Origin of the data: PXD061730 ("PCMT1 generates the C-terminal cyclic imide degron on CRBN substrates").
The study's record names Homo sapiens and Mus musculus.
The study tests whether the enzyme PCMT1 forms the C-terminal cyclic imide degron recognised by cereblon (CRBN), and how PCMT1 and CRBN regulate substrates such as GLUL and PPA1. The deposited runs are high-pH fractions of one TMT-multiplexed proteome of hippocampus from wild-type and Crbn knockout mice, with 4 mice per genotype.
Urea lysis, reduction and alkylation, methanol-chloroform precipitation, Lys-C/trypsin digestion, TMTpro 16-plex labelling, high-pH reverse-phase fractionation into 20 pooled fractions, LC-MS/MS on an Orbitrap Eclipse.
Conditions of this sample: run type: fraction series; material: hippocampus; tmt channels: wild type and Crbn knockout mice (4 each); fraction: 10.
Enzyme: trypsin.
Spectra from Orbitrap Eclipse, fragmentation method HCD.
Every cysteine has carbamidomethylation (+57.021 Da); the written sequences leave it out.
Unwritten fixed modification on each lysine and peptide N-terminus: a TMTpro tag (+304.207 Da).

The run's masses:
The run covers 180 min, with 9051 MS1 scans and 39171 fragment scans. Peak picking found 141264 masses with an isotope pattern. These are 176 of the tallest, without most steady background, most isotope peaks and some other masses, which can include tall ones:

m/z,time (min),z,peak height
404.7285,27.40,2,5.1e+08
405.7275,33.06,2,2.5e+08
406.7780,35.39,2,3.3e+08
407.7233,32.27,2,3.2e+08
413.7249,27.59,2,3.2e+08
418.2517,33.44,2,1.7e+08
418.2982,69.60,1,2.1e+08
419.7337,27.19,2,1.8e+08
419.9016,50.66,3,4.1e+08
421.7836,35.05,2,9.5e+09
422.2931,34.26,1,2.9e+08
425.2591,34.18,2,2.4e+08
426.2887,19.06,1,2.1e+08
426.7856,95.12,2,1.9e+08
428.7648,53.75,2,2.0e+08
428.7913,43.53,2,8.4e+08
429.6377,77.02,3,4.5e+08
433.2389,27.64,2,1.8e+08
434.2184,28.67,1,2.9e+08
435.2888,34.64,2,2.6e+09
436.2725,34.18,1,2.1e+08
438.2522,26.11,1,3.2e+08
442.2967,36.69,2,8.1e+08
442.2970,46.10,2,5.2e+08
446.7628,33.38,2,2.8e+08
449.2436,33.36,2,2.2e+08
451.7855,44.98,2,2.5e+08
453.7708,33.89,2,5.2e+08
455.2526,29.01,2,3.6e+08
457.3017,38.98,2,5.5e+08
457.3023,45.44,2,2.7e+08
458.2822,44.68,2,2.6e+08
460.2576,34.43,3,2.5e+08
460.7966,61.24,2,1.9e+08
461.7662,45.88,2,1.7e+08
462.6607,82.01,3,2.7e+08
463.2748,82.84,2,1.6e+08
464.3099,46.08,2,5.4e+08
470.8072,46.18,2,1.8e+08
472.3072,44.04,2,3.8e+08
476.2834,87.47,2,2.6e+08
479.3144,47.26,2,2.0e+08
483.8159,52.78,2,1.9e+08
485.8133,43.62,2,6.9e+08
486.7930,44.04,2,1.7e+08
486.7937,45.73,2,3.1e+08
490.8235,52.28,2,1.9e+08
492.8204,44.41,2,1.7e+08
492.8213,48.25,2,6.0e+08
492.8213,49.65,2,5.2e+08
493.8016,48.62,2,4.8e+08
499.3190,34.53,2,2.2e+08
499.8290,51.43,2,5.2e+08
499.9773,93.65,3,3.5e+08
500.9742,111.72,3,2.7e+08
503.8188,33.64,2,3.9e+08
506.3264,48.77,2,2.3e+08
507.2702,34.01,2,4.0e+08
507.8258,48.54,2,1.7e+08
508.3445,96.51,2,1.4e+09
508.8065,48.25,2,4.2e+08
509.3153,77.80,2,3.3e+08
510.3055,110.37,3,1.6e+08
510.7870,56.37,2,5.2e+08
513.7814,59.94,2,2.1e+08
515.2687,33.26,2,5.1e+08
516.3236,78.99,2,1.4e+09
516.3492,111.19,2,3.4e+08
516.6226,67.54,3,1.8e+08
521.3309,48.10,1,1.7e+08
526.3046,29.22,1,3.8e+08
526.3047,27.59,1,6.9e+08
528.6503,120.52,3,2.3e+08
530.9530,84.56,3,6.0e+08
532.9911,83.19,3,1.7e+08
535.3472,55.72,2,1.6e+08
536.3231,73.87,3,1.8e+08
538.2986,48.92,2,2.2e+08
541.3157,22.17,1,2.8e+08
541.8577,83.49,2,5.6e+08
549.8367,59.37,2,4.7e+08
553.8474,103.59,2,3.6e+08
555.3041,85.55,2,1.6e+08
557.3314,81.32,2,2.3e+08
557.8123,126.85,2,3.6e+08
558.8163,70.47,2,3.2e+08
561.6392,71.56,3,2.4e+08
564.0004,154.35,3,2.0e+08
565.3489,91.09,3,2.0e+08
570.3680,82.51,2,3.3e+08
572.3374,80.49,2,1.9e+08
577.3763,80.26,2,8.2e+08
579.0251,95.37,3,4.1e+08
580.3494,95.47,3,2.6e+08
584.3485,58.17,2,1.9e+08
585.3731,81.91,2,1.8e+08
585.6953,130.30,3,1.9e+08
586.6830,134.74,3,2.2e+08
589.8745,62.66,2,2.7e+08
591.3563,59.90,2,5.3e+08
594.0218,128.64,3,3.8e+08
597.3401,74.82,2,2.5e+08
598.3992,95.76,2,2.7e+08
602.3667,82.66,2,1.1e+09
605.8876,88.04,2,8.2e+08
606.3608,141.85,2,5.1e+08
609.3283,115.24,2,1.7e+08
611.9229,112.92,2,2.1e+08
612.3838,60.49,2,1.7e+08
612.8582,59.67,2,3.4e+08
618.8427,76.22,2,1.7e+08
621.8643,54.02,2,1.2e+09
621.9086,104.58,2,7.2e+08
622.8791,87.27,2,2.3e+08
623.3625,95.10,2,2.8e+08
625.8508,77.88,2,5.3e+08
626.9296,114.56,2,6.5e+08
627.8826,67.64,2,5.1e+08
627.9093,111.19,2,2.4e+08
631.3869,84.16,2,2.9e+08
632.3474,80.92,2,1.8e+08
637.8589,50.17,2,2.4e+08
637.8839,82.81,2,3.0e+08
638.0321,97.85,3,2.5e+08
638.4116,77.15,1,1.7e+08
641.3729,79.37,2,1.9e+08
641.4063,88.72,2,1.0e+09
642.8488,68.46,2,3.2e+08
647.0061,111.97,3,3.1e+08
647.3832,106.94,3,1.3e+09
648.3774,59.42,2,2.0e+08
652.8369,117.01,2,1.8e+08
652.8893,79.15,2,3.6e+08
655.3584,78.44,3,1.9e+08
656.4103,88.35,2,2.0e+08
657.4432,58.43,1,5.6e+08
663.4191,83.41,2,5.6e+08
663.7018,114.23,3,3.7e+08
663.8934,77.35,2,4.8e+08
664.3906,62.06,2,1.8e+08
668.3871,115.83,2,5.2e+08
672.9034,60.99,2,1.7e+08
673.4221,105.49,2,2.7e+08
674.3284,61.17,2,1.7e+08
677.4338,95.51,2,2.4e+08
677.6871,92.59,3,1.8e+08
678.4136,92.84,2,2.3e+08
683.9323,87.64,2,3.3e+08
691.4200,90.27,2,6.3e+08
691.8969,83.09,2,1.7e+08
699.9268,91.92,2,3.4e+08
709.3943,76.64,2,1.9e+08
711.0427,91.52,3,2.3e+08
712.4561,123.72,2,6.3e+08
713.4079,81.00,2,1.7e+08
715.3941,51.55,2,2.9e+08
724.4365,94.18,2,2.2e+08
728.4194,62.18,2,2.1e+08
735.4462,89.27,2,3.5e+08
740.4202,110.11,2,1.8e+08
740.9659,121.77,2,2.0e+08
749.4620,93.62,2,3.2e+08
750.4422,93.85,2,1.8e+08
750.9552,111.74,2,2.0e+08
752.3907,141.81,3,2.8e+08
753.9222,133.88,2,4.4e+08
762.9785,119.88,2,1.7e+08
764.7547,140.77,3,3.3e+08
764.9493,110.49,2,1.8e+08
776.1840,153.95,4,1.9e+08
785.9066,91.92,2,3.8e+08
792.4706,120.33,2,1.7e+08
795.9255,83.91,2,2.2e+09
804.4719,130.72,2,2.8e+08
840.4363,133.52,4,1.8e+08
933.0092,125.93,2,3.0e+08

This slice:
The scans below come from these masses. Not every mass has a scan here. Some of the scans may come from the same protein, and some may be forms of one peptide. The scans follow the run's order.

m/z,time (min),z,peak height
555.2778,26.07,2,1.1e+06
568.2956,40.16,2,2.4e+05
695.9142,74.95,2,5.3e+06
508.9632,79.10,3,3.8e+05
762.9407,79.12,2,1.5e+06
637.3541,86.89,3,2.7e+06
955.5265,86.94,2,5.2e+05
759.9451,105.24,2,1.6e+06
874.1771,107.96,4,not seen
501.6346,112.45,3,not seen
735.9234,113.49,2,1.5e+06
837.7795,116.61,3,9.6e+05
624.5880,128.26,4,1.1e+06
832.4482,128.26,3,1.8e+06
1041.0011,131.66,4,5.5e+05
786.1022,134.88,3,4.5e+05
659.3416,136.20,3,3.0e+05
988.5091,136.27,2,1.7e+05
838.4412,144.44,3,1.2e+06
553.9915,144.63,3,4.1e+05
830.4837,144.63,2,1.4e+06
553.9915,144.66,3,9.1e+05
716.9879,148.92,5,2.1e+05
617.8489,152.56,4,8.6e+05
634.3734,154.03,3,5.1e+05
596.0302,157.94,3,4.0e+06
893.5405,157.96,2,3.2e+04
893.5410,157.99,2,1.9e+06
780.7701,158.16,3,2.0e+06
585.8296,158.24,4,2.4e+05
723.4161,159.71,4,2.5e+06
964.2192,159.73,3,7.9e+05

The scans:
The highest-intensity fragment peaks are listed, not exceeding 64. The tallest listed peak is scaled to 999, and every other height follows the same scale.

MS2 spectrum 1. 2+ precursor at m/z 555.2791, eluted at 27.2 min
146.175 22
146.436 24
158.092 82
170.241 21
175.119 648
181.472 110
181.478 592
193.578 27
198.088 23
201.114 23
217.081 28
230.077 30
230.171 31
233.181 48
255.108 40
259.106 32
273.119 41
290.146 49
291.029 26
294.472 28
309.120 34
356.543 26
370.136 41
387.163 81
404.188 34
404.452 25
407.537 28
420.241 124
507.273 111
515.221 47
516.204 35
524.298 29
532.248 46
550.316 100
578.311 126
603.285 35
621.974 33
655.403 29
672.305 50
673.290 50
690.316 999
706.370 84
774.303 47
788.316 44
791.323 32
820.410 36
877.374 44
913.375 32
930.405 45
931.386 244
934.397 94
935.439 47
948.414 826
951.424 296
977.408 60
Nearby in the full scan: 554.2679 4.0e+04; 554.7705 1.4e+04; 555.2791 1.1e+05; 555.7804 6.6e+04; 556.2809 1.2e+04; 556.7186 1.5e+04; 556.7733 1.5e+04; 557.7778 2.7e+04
Putative peptide: DSAQNDR (0.99)
Source protein: Exophilin-5 (Exph5, Q0VAV2)
Peak labels:
158.092  y1-NH3
175.119  y1
230.077  int. ND
273.119  y2-NH3
290.146  y2
387.163  y3-NH3
404.188  y3
420.241  b1
507.273  b2
515.221  y4-NH3
532.248  y4
550.316  a3
578.311  b3
603.285  y5
672.305  y6-H2O
673.290  y6-NH3
690.316  y6
706.370  b4
820.410  b5
935.439  b6

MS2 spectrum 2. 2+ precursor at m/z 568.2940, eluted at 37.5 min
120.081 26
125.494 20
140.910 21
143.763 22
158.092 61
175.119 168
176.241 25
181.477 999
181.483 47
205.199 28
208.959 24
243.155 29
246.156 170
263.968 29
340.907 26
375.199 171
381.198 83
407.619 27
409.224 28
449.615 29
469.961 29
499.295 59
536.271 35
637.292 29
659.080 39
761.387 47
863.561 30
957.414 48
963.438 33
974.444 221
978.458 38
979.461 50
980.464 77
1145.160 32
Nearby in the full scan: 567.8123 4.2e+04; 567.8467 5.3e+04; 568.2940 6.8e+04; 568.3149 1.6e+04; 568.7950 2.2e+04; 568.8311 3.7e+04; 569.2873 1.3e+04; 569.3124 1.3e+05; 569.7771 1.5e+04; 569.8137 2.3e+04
Putative peptide: GHFDEAR (0.90)
Source protein: Tetratricopeptide repeat protein 7B (Ttc7b, E9Q6P5)
Peak labels:
120.081  imm. F
158.092  y1-NH3
175.119  y1
246.156  y2
375.199  y3
381.198  b4(2+)
499.295  b2
637.292  y5
761.387  b4

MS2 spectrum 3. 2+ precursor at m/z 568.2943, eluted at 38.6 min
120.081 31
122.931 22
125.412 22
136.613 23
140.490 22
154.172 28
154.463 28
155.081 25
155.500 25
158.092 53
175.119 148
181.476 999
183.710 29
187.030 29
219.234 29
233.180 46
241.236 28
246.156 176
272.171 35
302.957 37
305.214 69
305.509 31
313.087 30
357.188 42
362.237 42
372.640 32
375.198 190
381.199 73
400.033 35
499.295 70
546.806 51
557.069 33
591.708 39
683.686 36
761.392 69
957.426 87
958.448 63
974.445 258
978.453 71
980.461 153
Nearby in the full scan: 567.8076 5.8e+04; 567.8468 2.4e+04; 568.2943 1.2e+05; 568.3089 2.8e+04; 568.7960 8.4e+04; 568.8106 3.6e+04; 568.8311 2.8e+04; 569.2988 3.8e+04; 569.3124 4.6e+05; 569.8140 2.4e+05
The same precursor as scan 2. Shared peaks include that scan's b2, b4, b4(2+), y1, y2 and y3.
Putative peptide: GHFDEAR (0.95)
Source protein: Tetratricopeptide repeat protein 7B (Ttc7b, E9Q6P5)
Peak labels:
120.081  imm. F
158.092  y1-NH3
175.119  y1
246.156  y2
305.214  cleaved tag
357.188  y3-H2O
362.237  b1
375.198  y3
381.199  b4(2+)
499.295  b2
761.392  b4

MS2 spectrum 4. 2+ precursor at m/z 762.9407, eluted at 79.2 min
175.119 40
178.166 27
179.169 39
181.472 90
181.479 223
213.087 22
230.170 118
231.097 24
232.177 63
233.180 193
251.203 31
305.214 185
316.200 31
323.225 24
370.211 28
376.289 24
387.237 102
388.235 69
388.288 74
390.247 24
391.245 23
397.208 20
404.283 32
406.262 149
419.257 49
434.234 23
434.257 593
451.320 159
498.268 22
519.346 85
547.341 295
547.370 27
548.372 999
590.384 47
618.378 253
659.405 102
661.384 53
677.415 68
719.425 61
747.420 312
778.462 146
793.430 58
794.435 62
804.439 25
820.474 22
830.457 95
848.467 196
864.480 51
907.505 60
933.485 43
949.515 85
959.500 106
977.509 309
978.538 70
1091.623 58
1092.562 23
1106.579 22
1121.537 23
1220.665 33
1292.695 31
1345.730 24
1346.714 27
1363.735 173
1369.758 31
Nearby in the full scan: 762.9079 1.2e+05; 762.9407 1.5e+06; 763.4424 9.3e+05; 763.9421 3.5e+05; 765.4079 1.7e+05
Putative peptide: ELAETEPK (0.99)
Source protein: Structural maintenance of chromosomes protein 3 (Smc3, Q9CW03)
Peak labels:
213.087  int. ET-H2O
231.097  int. ET
305.214  cleaved tag
406.262  a1
434.257  b1
451.320  y1
519.346  a2
547.341  b2
548.372  y2
590.384  a3
618.378  b3
659.405  y3-H2O
677.415  y3
719.425  a4
747.420  b4
778.462  y4
820.474  a5
830.457  b5-H2O
848.467  b5
907.505  y5
949.515  a6
959.500  b6-H2O
977.509  b6
978.538  y6
1091.623  y7

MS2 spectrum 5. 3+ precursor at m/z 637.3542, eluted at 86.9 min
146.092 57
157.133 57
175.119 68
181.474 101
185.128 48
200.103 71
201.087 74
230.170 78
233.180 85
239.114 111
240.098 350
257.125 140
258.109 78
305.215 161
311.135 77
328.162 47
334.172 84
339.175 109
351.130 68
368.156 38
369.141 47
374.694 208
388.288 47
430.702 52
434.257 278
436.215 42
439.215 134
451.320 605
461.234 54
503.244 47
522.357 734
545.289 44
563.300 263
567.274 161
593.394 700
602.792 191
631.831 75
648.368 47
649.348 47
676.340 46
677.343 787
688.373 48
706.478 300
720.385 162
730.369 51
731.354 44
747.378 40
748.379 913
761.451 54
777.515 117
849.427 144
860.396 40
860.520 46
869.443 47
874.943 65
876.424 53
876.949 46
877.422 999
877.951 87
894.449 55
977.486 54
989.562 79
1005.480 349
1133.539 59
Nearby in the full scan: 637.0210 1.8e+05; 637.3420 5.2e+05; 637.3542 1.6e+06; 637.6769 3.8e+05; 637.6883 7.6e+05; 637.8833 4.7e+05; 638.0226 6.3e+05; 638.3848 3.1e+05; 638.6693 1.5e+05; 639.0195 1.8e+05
Putative peptide: EENAEQQALAAK (0.99)
Source protein: Structural maintenance of chromosomes protein 3 (Smc3, Q9CW03)
Peak labels:
157.133  int. AL-CO
185.128  int. AL
200.103  int. QA
201.087  int. AE
240.098  int. EQ-H2O
257.125  int. QQ
258.109  int. EQ
305.215  cleaved tag
328.162  int. QQA
434.257  b1
451.320  y1
522.357  y2
545.289  b2-H2O
563.300  b2
593.394  y3
649.348  a3
677.343  b3
706.478  y4
720.385  a4
730.369  b4-H2O
731.354  b4-NH3
748.379  b4
777.515  y5
849.427  a5
860.396  b5-NH3
877.422  b5
977.486  a6
1005.480  b6
1133.539  b7

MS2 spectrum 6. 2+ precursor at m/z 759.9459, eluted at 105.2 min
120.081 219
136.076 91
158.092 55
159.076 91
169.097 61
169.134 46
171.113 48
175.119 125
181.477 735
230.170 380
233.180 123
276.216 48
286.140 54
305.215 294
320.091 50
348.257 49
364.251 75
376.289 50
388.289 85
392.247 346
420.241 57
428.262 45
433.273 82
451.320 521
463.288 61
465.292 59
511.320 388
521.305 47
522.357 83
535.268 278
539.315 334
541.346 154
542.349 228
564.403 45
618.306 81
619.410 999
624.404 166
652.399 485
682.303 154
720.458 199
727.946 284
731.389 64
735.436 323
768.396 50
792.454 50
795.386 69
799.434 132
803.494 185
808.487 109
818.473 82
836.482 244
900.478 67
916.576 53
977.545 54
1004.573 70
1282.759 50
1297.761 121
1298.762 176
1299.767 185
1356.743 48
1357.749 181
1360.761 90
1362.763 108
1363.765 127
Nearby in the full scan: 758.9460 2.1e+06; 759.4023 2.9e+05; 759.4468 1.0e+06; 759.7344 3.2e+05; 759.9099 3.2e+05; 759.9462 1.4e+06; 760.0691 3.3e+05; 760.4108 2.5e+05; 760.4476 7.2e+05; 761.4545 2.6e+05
Putative peptide: SFLM[+15.9949]TPAK (0.99)
Source protein: Capping protein inhibiting regulator of actin like (Cracdl, E9Q3M9)
Peak labels:
120.081  imm. F
305.215  cleaved tag
364.251  a1
392.247  b1
451.320  y1
511.320  a2
521.305  b2-H2O
522.357  y2
539.315  b2
619.410  y3
624.404  a3
652.399  b3
720.458  y4
727.946  prec-CH4SO(2+)
735.436  b4-CH4SO
799.434  b4
803.494  y5-CH4SO
836.482  b5-CH4SO
900.478  b5
916.576  y6-CH4SO
1004.573  b7-CH4SO

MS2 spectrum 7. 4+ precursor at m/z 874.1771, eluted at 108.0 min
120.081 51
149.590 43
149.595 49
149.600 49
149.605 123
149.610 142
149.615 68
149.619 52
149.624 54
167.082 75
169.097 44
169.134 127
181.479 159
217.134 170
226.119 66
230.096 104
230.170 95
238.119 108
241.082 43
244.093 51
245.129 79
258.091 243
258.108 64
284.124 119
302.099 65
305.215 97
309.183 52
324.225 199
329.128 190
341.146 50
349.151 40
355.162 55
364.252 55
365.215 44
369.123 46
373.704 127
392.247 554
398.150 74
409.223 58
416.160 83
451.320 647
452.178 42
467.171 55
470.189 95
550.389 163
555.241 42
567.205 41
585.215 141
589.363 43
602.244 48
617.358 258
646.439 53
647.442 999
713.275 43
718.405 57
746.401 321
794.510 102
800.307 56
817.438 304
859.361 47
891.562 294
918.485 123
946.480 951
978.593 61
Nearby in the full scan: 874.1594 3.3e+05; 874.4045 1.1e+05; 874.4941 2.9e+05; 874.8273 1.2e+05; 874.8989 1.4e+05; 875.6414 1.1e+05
Putative peptide: SPQEAEPCASSVQEPANGEDQSPFPVK (0.90)
Source protein: Capping protein inhibiting regulator of actin like (Cracdl, E9Q3M9)
Peak labels:
120.081  imm. F
169.097  int. PA
217.134  int. PF-CO
226.119  int. PQ
230.096  int. PC-CO
244.093  int. DQ
245.129  int. PF
258.091  int. PC
258.108  int. QE
302.099  int. GED
305.215  cleaved tag
324.225  y3(2+)
329.128  int. PCA
355.162  int. PQE
364.252  a1
392.247  b1
416.160  int. PCAS
451.320  y1
550.389  y2
555.241  int. PQEAE
589.363  a3
617.358  b3
647.442  y3
718.405  a4
746.401  b4
794.510  y4
817.438  b5
891.562  y5
918.485  a6
946.480  b6
978.593  y6

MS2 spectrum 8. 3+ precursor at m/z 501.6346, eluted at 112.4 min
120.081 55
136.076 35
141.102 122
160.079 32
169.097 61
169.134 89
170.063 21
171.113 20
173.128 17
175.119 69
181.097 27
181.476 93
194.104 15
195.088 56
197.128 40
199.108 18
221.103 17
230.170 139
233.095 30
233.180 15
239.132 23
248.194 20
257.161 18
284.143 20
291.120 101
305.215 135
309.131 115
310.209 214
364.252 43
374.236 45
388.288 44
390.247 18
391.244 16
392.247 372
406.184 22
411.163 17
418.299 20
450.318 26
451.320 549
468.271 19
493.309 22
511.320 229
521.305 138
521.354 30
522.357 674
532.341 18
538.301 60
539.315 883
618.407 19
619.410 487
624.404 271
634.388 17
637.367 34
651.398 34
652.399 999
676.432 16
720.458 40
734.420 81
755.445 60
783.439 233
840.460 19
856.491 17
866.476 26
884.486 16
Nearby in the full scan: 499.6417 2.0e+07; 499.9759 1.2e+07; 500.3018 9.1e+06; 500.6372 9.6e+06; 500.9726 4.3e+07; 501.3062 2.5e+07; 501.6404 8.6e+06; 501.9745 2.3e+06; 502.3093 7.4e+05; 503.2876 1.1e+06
Relative to scan 6, this peptide measures about 16.00 Da lighter. Recurring here: that scan's b1, b2, b3, y1, y2, y3 and y4. Moved by the same mass: scan 6's b4 to 783.439, b5 to 884.486.
Putative peptide: SFLMTPAK (0.99)
Source protein: Capping protein inhibiting regulator of actin like (Cracdl, E9Q3M9)
Peak labels:
120.081  imm. F
141.102  int. PA-CO
169.097  int. PA
171.113  int. TP-CO
181.097  int. TP-H2O
199.108  int. TP
233.095  int. MT
305.215  cleaved tag
310.209  y3(2+)
364.252  a1
392.247  b1
451.320  y1
511.320  a2
521.305  b2-H2O
522.357  y2
539.315  b2
619.410  y3
624.404  a3
634.388  b3-H2O
652.399  b3
720.458  y4
755.445  a4
783.439  b4
856.491  a5
866.476  b5-H2O
884.486  b5

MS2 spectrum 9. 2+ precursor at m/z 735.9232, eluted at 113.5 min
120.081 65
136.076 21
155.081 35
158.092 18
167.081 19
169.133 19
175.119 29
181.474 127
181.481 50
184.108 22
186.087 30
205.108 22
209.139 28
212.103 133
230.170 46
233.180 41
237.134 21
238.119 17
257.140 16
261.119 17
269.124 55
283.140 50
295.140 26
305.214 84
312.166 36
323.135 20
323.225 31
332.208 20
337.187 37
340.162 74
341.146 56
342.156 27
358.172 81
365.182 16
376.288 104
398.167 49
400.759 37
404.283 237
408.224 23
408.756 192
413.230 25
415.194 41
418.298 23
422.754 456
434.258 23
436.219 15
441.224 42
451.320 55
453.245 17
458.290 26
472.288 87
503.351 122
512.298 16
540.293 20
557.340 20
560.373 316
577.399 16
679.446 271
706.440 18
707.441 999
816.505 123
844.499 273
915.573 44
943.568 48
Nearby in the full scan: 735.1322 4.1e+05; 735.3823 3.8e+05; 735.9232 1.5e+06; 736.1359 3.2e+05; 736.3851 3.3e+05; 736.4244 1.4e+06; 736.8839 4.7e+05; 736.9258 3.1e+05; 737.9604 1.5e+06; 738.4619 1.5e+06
Putative peptide: VVGFHVLGPNAG (0.99)
Source protein: Thioredoxin reductase 1, cytoplasmic (Txnrd1, Q9JMH6)
Peak labels:
120.081  imm. F
155.081  int. GP
158.092  int. NA-CO
184.108  int. PN-CO
186.087  int. NA
209.139  int. HV-CO
212.103  int. PN
237.134  int. HV
261.119  y3
269.124  int. GPN
283.140  int. PNA
305.214  cleaved tag
340.162  y4-H2O
341.146  y4-NH3
342.156  int. GFH
358.172  y4
376.288  a1
398.167  y5-NH3
404.283  b1
415.194  y5
441.224  int. VGFH
472.288  b6(2+)
503.351  b2
557.340  b8(2+)
560.373  b3
679.446  a4
707.441  b4
816.505  a5
844.499  b5
915.573  a6
943.568  b6

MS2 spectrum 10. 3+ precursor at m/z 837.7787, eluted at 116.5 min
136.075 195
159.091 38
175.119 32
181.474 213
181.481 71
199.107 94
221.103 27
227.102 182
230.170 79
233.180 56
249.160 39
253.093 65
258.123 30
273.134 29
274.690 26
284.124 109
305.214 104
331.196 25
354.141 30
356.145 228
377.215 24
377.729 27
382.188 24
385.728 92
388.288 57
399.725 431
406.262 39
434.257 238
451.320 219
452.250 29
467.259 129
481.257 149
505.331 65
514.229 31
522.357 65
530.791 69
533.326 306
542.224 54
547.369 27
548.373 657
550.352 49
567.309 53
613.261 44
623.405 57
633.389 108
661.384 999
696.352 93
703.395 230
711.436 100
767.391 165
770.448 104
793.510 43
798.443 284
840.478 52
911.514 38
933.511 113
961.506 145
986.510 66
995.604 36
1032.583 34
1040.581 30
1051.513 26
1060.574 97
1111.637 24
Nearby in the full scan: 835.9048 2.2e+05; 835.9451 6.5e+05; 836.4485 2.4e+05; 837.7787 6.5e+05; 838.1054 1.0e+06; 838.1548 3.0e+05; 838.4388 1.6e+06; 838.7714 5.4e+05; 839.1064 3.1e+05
Putative peptide: M[+15.9949]SLDPADLTHDTTGLTAK (0.90)
Source protein: Neudesin (Nenf, Q9CQ45)
Peak labels:
305.214  cleaved tag
451.320  y1
452.250  b1
505.331  y2-NH3
522.357  y2
623.405  y3
703.395  b4-CH4SO
767.391  b4
793.510  y5
986.510  b7-CH4SO
995.604  y7

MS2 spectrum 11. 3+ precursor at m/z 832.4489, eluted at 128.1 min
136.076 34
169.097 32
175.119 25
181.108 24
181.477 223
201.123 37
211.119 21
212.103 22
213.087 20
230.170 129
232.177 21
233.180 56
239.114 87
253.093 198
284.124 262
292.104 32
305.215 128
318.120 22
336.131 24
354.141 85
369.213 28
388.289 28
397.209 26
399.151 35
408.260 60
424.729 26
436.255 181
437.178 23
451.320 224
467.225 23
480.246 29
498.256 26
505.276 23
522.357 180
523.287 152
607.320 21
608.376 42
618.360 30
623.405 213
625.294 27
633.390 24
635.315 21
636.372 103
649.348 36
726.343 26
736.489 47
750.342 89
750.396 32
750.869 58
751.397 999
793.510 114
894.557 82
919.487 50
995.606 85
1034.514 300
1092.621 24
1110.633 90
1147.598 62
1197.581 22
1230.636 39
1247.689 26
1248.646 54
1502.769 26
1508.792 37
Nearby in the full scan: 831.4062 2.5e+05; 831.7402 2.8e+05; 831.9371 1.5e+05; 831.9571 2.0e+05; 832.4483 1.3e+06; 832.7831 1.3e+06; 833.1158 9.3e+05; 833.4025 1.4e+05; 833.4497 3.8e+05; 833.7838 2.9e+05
Relative to scan 10, the neutral mass is about 15.99 Da lighter. The peaks in common include that scan's y1, y2, y3, y5 and y7. Shifted by that mass: scan 10's b1 to 436.255, b4 to 751.397.
Putative peptide: MSLDPADLTHDTTGLTAK (0.99)
Source protein: Neudesin (Nenf, Q9CQ45)
Peak labels:
169.097  int. PA
201.123  int. SL
211.119  int. TH-CO
213.087  int. DP
239.114  int. TH
253.093  int. HD
284.124  int. DPA
305.215  cleaved tag
336.131  int. THD-H2O
354.141  int. THD
397.209  int. LDPA
399.151  int. DPAD
408.260  a1
436.255  b1
451.320  y1
467.225  int. DLTH
498.256  int. PADLT
505.276  b2-H2O
522.357  y2
523.287  b2
608.376  a3
618.360  b3-H2O
623.405  y3
635.315  int. PADLTH
636.372  b3
736.489  y4
750.869  b11(2+)
751.397  b4
793.510  y5
894.557  y6
919.487  b6
995.606  y7
1034.514  b7
1092.621  y8-H2O
1110.633  y8
1147.598  b8
1230.636  b9-H2O
1247.689  y9
1248.646  b9

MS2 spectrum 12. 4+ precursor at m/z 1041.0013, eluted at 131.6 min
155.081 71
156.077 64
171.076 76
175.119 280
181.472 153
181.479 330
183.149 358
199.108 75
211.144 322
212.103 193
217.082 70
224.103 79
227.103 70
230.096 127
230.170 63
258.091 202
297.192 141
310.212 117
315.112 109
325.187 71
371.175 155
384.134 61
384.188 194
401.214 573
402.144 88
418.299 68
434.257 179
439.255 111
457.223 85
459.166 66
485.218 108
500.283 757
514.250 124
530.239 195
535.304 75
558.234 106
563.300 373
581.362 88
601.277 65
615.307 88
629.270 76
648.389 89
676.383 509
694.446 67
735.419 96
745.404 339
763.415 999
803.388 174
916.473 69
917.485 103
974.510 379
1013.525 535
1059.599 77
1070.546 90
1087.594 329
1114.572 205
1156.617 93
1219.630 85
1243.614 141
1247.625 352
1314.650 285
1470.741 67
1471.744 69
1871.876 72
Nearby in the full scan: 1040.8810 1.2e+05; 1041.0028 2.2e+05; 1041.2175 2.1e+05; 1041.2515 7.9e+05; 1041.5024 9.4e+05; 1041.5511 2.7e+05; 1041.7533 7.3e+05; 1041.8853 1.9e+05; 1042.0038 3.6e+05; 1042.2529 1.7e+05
Putative peptide: EELSPGGLCPLVESTSEEAPCGSGVAETPLSTDVPER (0.99)
Source protein: Capping protein inhibiting regulator of actin like (Cracdl, E9Q3M9)
Peak labels:
155.081  int. PG
175.119  y1
183.149  int. PL-CO
199.108  int. TP
211.144  int. PL
212.103  int. PGG
217.082  int. ES
227.103  int. PE
230.096  int. CP-CO
258.091  int. CP
310.212  int. PLV
315.112  int. PCG
325.187  int. PGGL
371.175  int. LCP
384.188  y3-NH3
401.214  y3
402.144  int. PCGS
434.257  b1
439.255  int. PLVE
459.166  int. PCGSG
485.218  int. PGGLC
500.283  y4
514.250  int. PLSTD
535.304  a2
558.234  int. PCGSGV
563.300  b2
615.307  y5
648.389  a3
676.383  b3
735.419  a4
745.404  b4-H2O
763.415  b4
803.388  y7
916.473  y8
917.485  b6
974.510  b7
1013.525  y9
1059.599  a8
1087.594  b8
1114.572  y10
1219.630  a9
1243.614  y11
1247.625  b9
1314.650  y12
1470.741  y14
1471.744  y14+i
1871.876  y18

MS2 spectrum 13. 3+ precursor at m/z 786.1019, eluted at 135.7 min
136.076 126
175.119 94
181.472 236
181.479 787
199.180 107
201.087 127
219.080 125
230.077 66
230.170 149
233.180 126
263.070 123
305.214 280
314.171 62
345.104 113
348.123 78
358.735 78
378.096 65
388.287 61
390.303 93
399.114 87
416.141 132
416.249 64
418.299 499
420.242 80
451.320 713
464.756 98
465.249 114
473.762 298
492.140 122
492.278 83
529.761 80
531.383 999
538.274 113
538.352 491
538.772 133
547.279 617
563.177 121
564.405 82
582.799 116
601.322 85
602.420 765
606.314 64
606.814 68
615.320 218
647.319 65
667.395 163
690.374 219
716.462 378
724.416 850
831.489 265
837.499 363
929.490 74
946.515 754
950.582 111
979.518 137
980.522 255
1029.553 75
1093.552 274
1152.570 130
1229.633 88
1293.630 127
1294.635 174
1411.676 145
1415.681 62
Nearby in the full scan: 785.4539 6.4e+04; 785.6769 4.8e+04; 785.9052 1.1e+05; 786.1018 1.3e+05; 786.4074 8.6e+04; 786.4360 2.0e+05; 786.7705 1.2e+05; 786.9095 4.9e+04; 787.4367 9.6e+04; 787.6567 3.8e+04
Putative peptide: LIANDDM[+15.9949]AELLLGESK (0.99)
Source protein: Tetratricopeptide repeat protein 7B (Ttc7b, E9Q6P5)
Peak labels:
201.087  int. AE
219.080  int. M[+15.9949]A
230.077  int. ND
263.070  int. DM[+15.9949]
305.214  cleaved tag
314.171  int. AEL
345.104  int. NDD
348.123  int. M[+15.9949]AE
378.096  int. DDM[+15.9949]
390.303  a1
416.141  int. ANDD
418.299  b1
451.320  y1
492.140  int. NDDM[+15.9949]
531.383  b2
538.352  y2
602.420  b3
667.395  y3
716.462  b4
724.416  y4
831.489  b5
837.499  y5
929.490  b6-NH3
946.515  b6
950.582  y6
1029.553  b7-CH4SO
1093.552  b7
1229.633  b9-CH4SO
1293.630  b9
1294.635  b9+i

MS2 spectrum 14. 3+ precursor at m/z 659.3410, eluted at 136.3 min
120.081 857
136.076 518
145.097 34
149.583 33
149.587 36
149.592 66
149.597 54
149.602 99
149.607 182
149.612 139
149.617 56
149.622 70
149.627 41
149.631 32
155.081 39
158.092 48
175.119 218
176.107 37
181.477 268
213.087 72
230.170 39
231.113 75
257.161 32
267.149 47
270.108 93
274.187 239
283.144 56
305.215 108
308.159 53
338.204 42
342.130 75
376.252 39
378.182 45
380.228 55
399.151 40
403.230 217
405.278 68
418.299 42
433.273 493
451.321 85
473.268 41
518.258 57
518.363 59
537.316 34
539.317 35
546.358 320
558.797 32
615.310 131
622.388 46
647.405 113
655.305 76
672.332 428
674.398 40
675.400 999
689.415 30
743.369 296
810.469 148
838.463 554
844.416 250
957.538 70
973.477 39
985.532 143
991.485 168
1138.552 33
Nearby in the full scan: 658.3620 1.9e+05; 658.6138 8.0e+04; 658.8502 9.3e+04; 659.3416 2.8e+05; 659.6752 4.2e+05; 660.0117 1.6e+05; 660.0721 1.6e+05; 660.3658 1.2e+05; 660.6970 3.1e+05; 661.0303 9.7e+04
Putative peptide: QLEYFFTAGPDEVR (0.99)
Source protein: Obg-like ATPase 1 (Ola1, Q9CZ30)
Peak labels:
120.081  imm. F
136.076  imm. Y
155.081  int. GP
158.092  y1-NH3
175.119  y1
213.087  int. PD
257.161  y2-NH3
270.108  int. GPD
274.187  y2
305.215  cleaved tag
308.159  y5(2+)
342.130  int. PDE
399.151  int. GPDE
403.230  y3
405.278  a1
433.273  b1
518.258  y4
518.363  a2
546.358  b2
615.310  y5
647.405  a3
655.305  y6-NH3
672.332  y6
675.400  b3
743.369  y7
810.469  a4
838.463  b4
844.416  y8
957.538  a5
973.477  y9-H2O
985.532  b5
991.485  y9
1138.552  y10

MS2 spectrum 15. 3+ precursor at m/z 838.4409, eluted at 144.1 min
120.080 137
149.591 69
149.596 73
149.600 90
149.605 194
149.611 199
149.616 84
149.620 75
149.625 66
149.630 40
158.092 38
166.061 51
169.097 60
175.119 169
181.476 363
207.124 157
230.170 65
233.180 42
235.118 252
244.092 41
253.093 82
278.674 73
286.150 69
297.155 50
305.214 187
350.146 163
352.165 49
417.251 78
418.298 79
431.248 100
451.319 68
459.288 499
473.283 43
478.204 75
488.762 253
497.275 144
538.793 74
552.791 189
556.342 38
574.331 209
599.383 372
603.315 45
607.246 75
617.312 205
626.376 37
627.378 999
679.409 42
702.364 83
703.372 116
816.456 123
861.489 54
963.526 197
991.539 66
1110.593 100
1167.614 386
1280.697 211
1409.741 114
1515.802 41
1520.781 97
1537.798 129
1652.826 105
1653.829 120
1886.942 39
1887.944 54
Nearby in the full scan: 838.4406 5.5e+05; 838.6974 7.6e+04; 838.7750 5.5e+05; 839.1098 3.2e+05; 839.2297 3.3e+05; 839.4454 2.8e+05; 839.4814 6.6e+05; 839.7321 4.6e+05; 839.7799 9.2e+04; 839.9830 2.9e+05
Putative peptide: PGPAPHDQELGFFLETGLQR (0.99)
Source protein: Tetratricopeptide repeat protein 7B (Ttc7b, E9Q6P5)
Peak labels:
120.080  imm. F
158.092  y1-NH3
169.097  int. PA
175.119  y1
207.124  int. PH-CO
235.118  int. PH
244.092  int. DQ
253.093  int. HD
286.150  y2-NH3
305.214  cleaved tag
350.146  int. PHD
352.165  int. GFF
431.248  b6(2+)
459.288  b2
473.283  y4
478.204  int. PHDQ
488.762  b7(2+)
552.791  b8(2+)
556.342  b3
574.331  y5
599.383  a4
607.246  int. PHDQE
617.312  b9(2+)
627.378  b4
702.364  b11(2+)
703.372  y6
816.456  y7
861.489  b6
963.526  y8
1110.593  y9
1167.614  y10
1280.697  y11
1409.741  y12
1520.781  y13-NH3
1537.798  y13
1652.826  y14
1653.829  y14+i
1886.942  y16
1887.944  y16+i

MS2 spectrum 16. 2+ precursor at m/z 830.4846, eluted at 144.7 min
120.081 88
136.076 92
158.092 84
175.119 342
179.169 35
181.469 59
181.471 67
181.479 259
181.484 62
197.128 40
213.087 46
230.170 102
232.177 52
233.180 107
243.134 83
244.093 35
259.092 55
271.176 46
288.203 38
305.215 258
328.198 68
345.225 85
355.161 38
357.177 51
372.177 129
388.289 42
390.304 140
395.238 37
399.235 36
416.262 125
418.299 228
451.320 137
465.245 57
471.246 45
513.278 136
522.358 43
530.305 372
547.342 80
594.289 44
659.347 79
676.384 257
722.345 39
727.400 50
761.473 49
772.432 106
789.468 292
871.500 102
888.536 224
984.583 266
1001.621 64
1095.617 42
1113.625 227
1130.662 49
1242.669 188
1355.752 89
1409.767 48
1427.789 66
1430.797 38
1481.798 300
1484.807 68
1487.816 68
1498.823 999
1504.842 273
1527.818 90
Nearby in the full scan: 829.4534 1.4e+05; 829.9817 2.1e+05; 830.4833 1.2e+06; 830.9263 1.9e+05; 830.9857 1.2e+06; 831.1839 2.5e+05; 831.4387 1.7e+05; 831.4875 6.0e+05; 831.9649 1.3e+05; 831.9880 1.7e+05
Putative peptide: LEELVLENAGLR (0.99)
Source protein: F-actin-uncapping protein LRRC16A (Carmil1, Q6EDY6)
Peak labels:
158.092  y1-NH3
175.119  y1
243.134  int. EL
244.093  int. EN
259.092  int. EE
271.176  y2-NH3
288.203  y2
305.215  cleaved tag
328.198  y3-NH3
345.225  y3
357.177  int. LEN
372.177  int. EEL
390.304  a1
399.235  y4-NH3
416.262  y4
418.299  b1
471.246  int. EELV
513.278  y5-NH3
530.305  y5
547.342  b2
659.347  y6
676.384  b3
761.473  a4
772.432  y7
789.468  b4
871.500  y8
888.536  b5
984.583  y9
1001.621  b6
1095.617  y10-H2O
1113.625  y10
1130.662  b7
1242.669  y11

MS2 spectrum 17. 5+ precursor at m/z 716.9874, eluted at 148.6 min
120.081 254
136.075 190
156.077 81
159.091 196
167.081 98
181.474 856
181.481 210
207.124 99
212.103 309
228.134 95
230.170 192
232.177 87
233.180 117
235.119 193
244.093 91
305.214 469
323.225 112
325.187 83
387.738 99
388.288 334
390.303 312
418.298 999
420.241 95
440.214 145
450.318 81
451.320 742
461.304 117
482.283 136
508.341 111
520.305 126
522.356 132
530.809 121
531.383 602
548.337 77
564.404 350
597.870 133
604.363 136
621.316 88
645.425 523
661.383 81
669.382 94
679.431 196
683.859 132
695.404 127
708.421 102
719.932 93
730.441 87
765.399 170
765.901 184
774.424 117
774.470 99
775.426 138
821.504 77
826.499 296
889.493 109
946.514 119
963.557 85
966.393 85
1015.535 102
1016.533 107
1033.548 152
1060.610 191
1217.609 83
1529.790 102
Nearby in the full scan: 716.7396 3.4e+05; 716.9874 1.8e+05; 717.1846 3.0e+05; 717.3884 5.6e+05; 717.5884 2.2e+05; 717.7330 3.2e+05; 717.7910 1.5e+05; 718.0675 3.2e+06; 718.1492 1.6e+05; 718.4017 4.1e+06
Putative peptide: ILNEDGSPNLDFKPEDQPHFDIK (0.99)
Source protein: Neudesin (Nenf, Q9CQ45)
Peak labels:
120.081  imm. F
207.124  int. PH-CO
212.103  int. PN
228.134  int. LN
235.119  int. PH
244.093  int. NE
305.214  cleaved tag
325.187  int. PNL
390.303  a1
418.298  b1
440.214  int. PNLD
451.320  y1
482.283  y5(2+)
530.809  y6(2+)
531.383  b2
564.404  y2
645.425  b3
679.431  y3
695.404  int. DFK
765.399  y10(2+)
765.901  y10(2+)+i
774.470  b4
826.499  y4
889.493  b5
946.514  b6
963.557  y5
1015.535  b7-H2O
1016.533  b7-H2O+i
1033.548  b7
1060.610  y6
1529.790  y10

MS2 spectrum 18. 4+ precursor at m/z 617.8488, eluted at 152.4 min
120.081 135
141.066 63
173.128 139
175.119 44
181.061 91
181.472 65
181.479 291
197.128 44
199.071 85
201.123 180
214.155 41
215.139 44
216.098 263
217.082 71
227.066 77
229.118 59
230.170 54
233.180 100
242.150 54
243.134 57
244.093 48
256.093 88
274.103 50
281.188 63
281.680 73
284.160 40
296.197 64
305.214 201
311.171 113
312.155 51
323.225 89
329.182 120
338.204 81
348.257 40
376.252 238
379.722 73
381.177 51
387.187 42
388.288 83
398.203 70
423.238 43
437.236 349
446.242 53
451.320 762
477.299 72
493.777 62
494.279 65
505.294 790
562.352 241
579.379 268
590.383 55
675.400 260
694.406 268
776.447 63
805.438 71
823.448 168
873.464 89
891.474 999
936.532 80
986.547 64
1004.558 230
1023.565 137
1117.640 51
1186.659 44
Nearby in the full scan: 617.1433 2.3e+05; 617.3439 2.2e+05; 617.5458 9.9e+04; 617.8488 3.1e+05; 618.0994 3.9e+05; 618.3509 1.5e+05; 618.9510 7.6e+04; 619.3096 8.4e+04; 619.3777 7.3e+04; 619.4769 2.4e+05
Putative peptide: AELGTDLLSQLSLEDQK (0.99)
Source protein: Structural maintenance of chromosomes protein 3 (Smc3, Q9CW03)
Peak labels:
173.128  int. LS-CO
199.071  int. TD-H2O
201.123  int. LS
214.155  int. QL-CO
215.139  int. EL-CO
216.098  int. SQ
217.082  int. TD
229.118  int. DL
242.150  int. QL
243.134  int. EL
244.093  int. DQ
256.093  int. GTD-H2O
274.103  int. GTD
281.680  y2-NH3(2+)
305.214  cleaved tag
311.171  int. LSQ-H2O
329.182  int. LSQ
348.257  a1
376.252  b1
387.187  int. LGTD
451.320  y1
477.299  a2
505.294  b2
562.352  y2-NH3
579.379  y2
590.383  a3
675.400  b4
694.406  y3
776.447  b5
805.438  y4-H2O
823.448  y4
873.464  b6-H2O
891.474  b6
936.532  y5
986.547  b7-H2O
1004.558  b7
1023.565  y6
1117.640  b8
1186.659  b9-H2O

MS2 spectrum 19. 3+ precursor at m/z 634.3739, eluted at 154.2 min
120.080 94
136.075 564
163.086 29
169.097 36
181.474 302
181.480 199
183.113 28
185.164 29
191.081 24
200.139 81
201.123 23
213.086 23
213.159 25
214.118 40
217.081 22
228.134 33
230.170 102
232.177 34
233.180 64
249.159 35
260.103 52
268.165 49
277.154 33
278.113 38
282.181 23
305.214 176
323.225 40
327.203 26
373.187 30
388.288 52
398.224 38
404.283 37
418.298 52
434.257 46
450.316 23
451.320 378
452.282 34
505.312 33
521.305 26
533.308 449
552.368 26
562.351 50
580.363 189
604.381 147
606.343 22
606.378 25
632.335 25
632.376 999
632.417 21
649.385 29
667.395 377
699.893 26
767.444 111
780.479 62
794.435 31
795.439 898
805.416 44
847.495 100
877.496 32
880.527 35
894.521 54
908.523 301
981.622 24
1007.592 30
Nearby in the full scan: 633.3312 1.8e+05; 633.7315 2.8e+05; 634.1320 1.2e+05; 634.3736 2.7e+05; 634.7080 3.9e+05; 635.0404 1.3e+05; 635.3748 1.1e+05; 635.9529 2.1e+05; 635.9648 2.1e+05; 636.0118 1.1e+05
Putative peptide: PMVYLVNLSEK (0.99)
Source protein: Obg-like ATPase 1 (Ola1, Q9CZ30)
Peak labels:
136.075  imm. Y
183.113  int. LS-H2O
185.164  int. LV-CO
200.139  int. NL-CO
201.123  int. LS
213.159  int. LV
214.118  int. VN
217.081  int. SE
228.134  int. NL
249.159  int. YL-CO
277.154  int. YL
305.214  cleaved tag
327.203  int. LVN
451.320  y1
505.312  a2
533.308  b2
562.351  y2-H2O
580.363  y2
604.381  a3
632.376  b3
649.385  y3-H2O
667.395  y3
767.444  a4
780.479  y4
795.439  b4
877.496  y5-NH3
880.527  a5
894.521  y5
908.523  b5
1007.592  b6

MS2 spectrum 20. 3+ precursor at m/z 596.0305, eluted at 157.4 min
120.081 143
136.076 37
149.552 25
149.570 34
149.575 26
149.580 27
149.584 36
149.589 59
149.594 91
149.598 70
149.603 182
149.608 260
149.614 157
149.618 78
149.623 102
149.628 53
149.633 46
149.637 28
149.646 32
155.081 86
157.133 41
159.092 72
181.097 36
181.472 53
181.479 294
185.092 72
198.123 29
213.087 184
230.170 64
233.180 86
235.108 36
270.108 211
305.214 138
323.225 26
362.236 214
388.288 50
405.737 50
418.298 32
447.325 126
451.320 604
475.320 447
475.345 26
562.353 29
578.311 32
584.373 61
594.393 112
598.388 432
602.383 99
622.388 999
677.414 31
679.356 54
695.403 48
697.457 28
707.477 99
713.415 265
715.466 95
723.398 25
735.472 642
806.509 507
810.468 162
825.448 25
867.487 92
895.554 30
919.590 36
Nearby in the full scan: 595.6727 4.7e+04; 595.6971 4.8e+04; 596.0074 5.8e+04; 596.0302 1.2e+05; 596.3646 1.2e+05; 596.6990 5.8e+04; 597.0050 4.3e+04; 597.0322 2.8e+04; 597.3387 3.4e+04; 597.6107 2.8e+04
Putative peptide: GIFLAIGPDFK (0.99)
Source protein: Glycerophosphocholine cholinephosphodiesterase ENPP6 (Enpp6, Q8BGN3)
Peak labels:
120.081  imm. F
155.081  int. GP
185.092  int. PD-CO
213.087  int. PD
270.108  int. GPD
305.214  cleaved tag
362.236  b1
405.737  y4(2+)
447.325  a2
451.320  y1
475.320  b2
594.393  a3
598.388  y2
622.388  b3
695.403  y3-H2O
707.477  a4
713.415  y3
735.472  b4
806.509  b5
810.468  y4
867.487  y5
919.590  b6

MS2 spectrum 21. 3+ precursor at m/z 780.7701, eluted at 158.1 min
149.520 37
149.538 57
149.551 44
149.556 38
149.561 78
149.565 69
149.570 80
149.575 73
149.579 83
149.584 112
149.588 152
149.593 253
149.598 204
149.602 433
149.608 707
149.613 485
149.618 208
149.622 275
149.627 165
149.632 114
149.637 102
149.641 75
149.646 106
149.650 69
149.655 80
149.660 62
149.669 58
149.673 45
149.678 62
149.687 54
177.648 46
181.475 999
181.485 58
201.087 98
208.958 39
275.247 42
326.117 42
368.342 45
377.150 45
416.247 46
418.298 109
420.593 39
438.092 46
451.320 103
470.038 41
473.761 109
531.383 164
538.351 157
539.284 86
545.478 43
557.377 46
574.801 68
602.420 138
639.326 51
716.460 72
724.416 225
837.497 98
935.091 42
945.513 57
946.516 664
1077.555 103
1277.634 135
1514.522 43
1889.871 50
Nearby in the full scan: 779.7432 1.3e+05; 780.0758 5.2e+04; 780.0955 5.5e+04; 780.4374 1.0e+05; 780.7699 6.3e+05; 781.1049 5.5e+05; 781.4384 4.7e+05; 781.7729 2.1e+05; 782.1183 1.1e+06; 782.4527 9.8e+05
Relative to scan 13, the neutral mass is about 16.00 Da lighter. Recurring here: scan 13's b2, b3, b4, b6, y1, y2, y4 and y5. Shifted by that mass: scan 13's b7 to 1077.555, b9 to 1277.634.
Putative peptide: LIANDDMAELLLGESK (0.99)
Source protein: Tetratricopeptide repeat protein 7B (Ttc7b, E9Q6P5)
Peak labels:
418.298  b1
451.320  y1
531.383  b2
538.351  y2
602.420  b3
716.460  b4
724.416  y4
837.497  y5
946.516  b6
1077.555  b7
1277.634  b9

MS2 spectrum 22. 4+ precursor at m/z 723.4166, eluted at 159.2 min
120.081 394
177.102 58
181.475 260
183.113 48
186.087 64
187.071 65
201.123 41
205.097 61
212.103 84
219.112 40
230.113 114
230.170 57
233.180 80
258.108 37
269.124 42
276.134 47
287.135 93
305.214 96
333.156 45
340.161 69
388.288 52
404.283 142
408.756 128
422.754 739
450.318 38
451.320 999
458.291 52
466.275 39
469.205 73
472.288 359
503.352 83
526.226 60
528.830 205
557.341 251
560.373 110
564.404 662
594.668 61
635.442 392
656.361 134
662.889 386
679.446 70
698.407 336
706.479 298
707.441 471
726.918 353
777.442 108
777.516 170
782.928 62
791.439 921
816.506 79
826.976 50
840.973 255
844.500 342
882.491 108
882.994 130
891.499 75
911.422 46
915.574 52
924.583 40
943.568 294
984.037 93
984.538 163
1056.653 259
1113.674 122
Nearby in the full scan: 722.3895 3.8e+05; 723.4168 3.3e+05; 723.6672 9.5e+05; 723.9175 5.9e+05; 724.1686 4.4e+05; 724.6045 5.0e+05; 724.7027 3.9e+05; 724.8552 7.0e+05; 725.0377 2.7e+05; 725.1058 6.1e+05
Compared with scan 9, this peptide measures about 1419.81 Da heavier. Recurring here: scan 9's b1, b2, b3, b4, b5, b6, b6(2+) and b8(2+).
Putative peptide: VVGFHVLGPNAGEVTQGFAAALK (0.99)
Source protein: Thioredoxin reductase 1, cytoplasmic (Txnrd1, Q9JMH6)
Peak labels:
120.081  imm. F
177.102  int. GF-CO
183.113  int. VT-H2O
186.087  int. NA
187.071  int. GE
201.123  int. VT
205.097  int. GF
212.103  int. PN
219.112  int. FA
230.113  int. TQ
258.108  int. AGE
269.124  int. GPN
276.134  int. GFA
287.135  int. TQG
305.214  cleaved tag
333.156  int. QGF
340.161  int. GPNA
404.283  b1
422.754  b5(2+)
451.320  y1
469.205  int. PNAGE
472.288  b6(2+)
503.352  b2
528.830  b7(2+)
557.341  b8(2+)
560.373  b3
564.404  y2
635.442  y3
662.889  b10(2+)
679.446  a4
698.407  b11(2+)
706.479  y4
707.441  b4
726.918  b12(2+)
777.516  y5
782.928  b13-NH3(2+)
791.439  b13(2+)
816.506  a5
840.973  b14(2+)
844.500  b5
882.491  b15-H2O(2+)
882.994  b15-H2O(2+)+i
891.499  b15(2+)
915.574  a6
924.583  y6
943.568  b6
984.037  b17(2+)
984.538  b17(2+)+i
1056.653  b7
1113.674  b8

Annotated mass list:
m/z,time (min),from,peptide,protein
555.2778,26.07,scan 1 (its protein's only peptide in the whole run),DSAQNDR,Exph5 (rests on one peptide)
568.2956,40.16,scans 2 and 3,GHFDEAR,Ttc7b
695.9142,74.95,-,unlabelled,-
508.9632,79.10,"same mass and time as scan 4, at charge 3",ELAETEPK,Smc3
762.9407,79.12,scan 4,ELAETEPK,Smc3
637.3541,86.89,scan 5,EENAEQQALAAK,Smc3
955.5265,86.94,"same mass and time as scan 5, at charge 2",EENAEQQALAAK,Smc3
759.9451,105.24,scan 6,SFLM[+15.9949]TPAK,Cracdl
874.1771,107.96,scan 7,SPQEAEPCASSVQEPANGEDQSPFPVK,Cracdl
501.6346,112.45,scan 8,SFLMTPAK,Cracdl
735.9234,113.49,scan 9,VVGFHVLGPNAG,Txnrd1
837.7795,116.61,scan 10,M[+15.9949]SLDPADLTHDTTGLTAK,Nenf
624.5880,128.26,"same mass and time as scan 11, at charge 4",MSLDPADLTHDTTGLTAK,Nenf
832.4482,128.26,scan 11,MSLDPADLTHDTTGLTAK,Nenf
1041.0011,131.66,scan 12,EELSPGGLCPLVESTSEEAPCGSGVAETPLSTDVPER,Cracdl
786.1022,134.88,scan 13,LIANDDM[+15.9949]AELLLGESK,Ttc7b
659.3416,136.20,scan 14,QLEYFFTAGPDEVR,Ola1
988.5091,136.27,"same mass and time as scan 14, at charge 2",QLEYFFTAGPDEVR,Ola1
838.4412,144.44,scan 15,PGPAPHDQELGFFLETGLQR,Ttc7b
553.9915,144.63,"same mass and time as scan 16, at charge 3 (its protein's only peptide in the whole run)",LEELVLENAGLR,Carmil1 (rests on one peptide)
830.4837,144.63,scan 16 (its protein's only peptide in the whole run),LEELVLENAGLR,Carmil1 (rests on one peptide)
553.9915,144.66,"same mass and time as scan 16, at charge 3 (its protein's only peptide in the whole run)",LEELVLENAGLR,Carmil1 (rests on one peptide)
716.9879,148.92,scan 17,ILNEDGSPNLDFKPEDQPHFDIK,Nenf
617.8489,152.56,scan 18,AELGTDLLSQLSLEDQK,Smc3
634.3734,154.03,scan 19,PMVYLVNLSEK,Ola1
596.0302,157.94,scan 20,GIFLAIGPDFK,Enpp6
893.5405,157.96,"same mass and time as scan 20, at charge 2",GIFLAIGPDFK,Enpp6
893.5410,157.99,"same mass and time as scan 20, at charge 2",GIFLAIGPDFK,Enpp6
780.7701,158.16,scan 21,LIANDDMAELLLGESK,Ttc7b
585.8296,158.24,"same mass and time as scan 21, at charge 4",LIANDDMAELLLGESK,Ttc7b
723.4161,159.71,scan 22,VVGFHVLGPNAGEVTQGFAAALK,Txnrd1
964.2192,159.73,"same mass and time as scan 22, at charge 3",VVGFHVLGPNAGEVTQGFAAALK,Txnrd1

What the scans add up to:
- Scans 2, 3, 13, 15 and 21: 3 peptides of Tetratricopeptide repeat protein 7B (Ttc7b, E9Q6P5). These scans cover residues 37-52, 205-224 and 744-750 of its 843 residues.
- Scans 4, 5 and 18: 3 peptides of Structural maintenance of chromosomes protein 3 (Smc3, Q9CW03). These scans cover residues 343-350, 475-486 and 779-795 of its 1217 residues.
- Scans 6, 7, 8 and 12: 3 peptides of Capping protein inhibiting regulator of actin like (Cracdl, E9Q3M9). These scans cover residues 377-413, 867-893 and 1094-1101 of its 1175 residues.
- Scans 9 and 22: 2 peptides of Thioredoxin reductase 1, cytoplasmic (Txnrd1, Q9JMH6). These scans cover residues 549-571 of its 613 residues.
- Scans 10, 11 and 17: 2 peptides of Neudesin (Nenf, Q9CQ45). These scans cover residues 102-119 and 146-168 of its 171 residues.
- Scans 14 and 19: 2 peptides of Obg-like ATPase 1 (Ola1, Q9CZ30). These scans cover residues 224-234 and 304-317 of its 396 residues.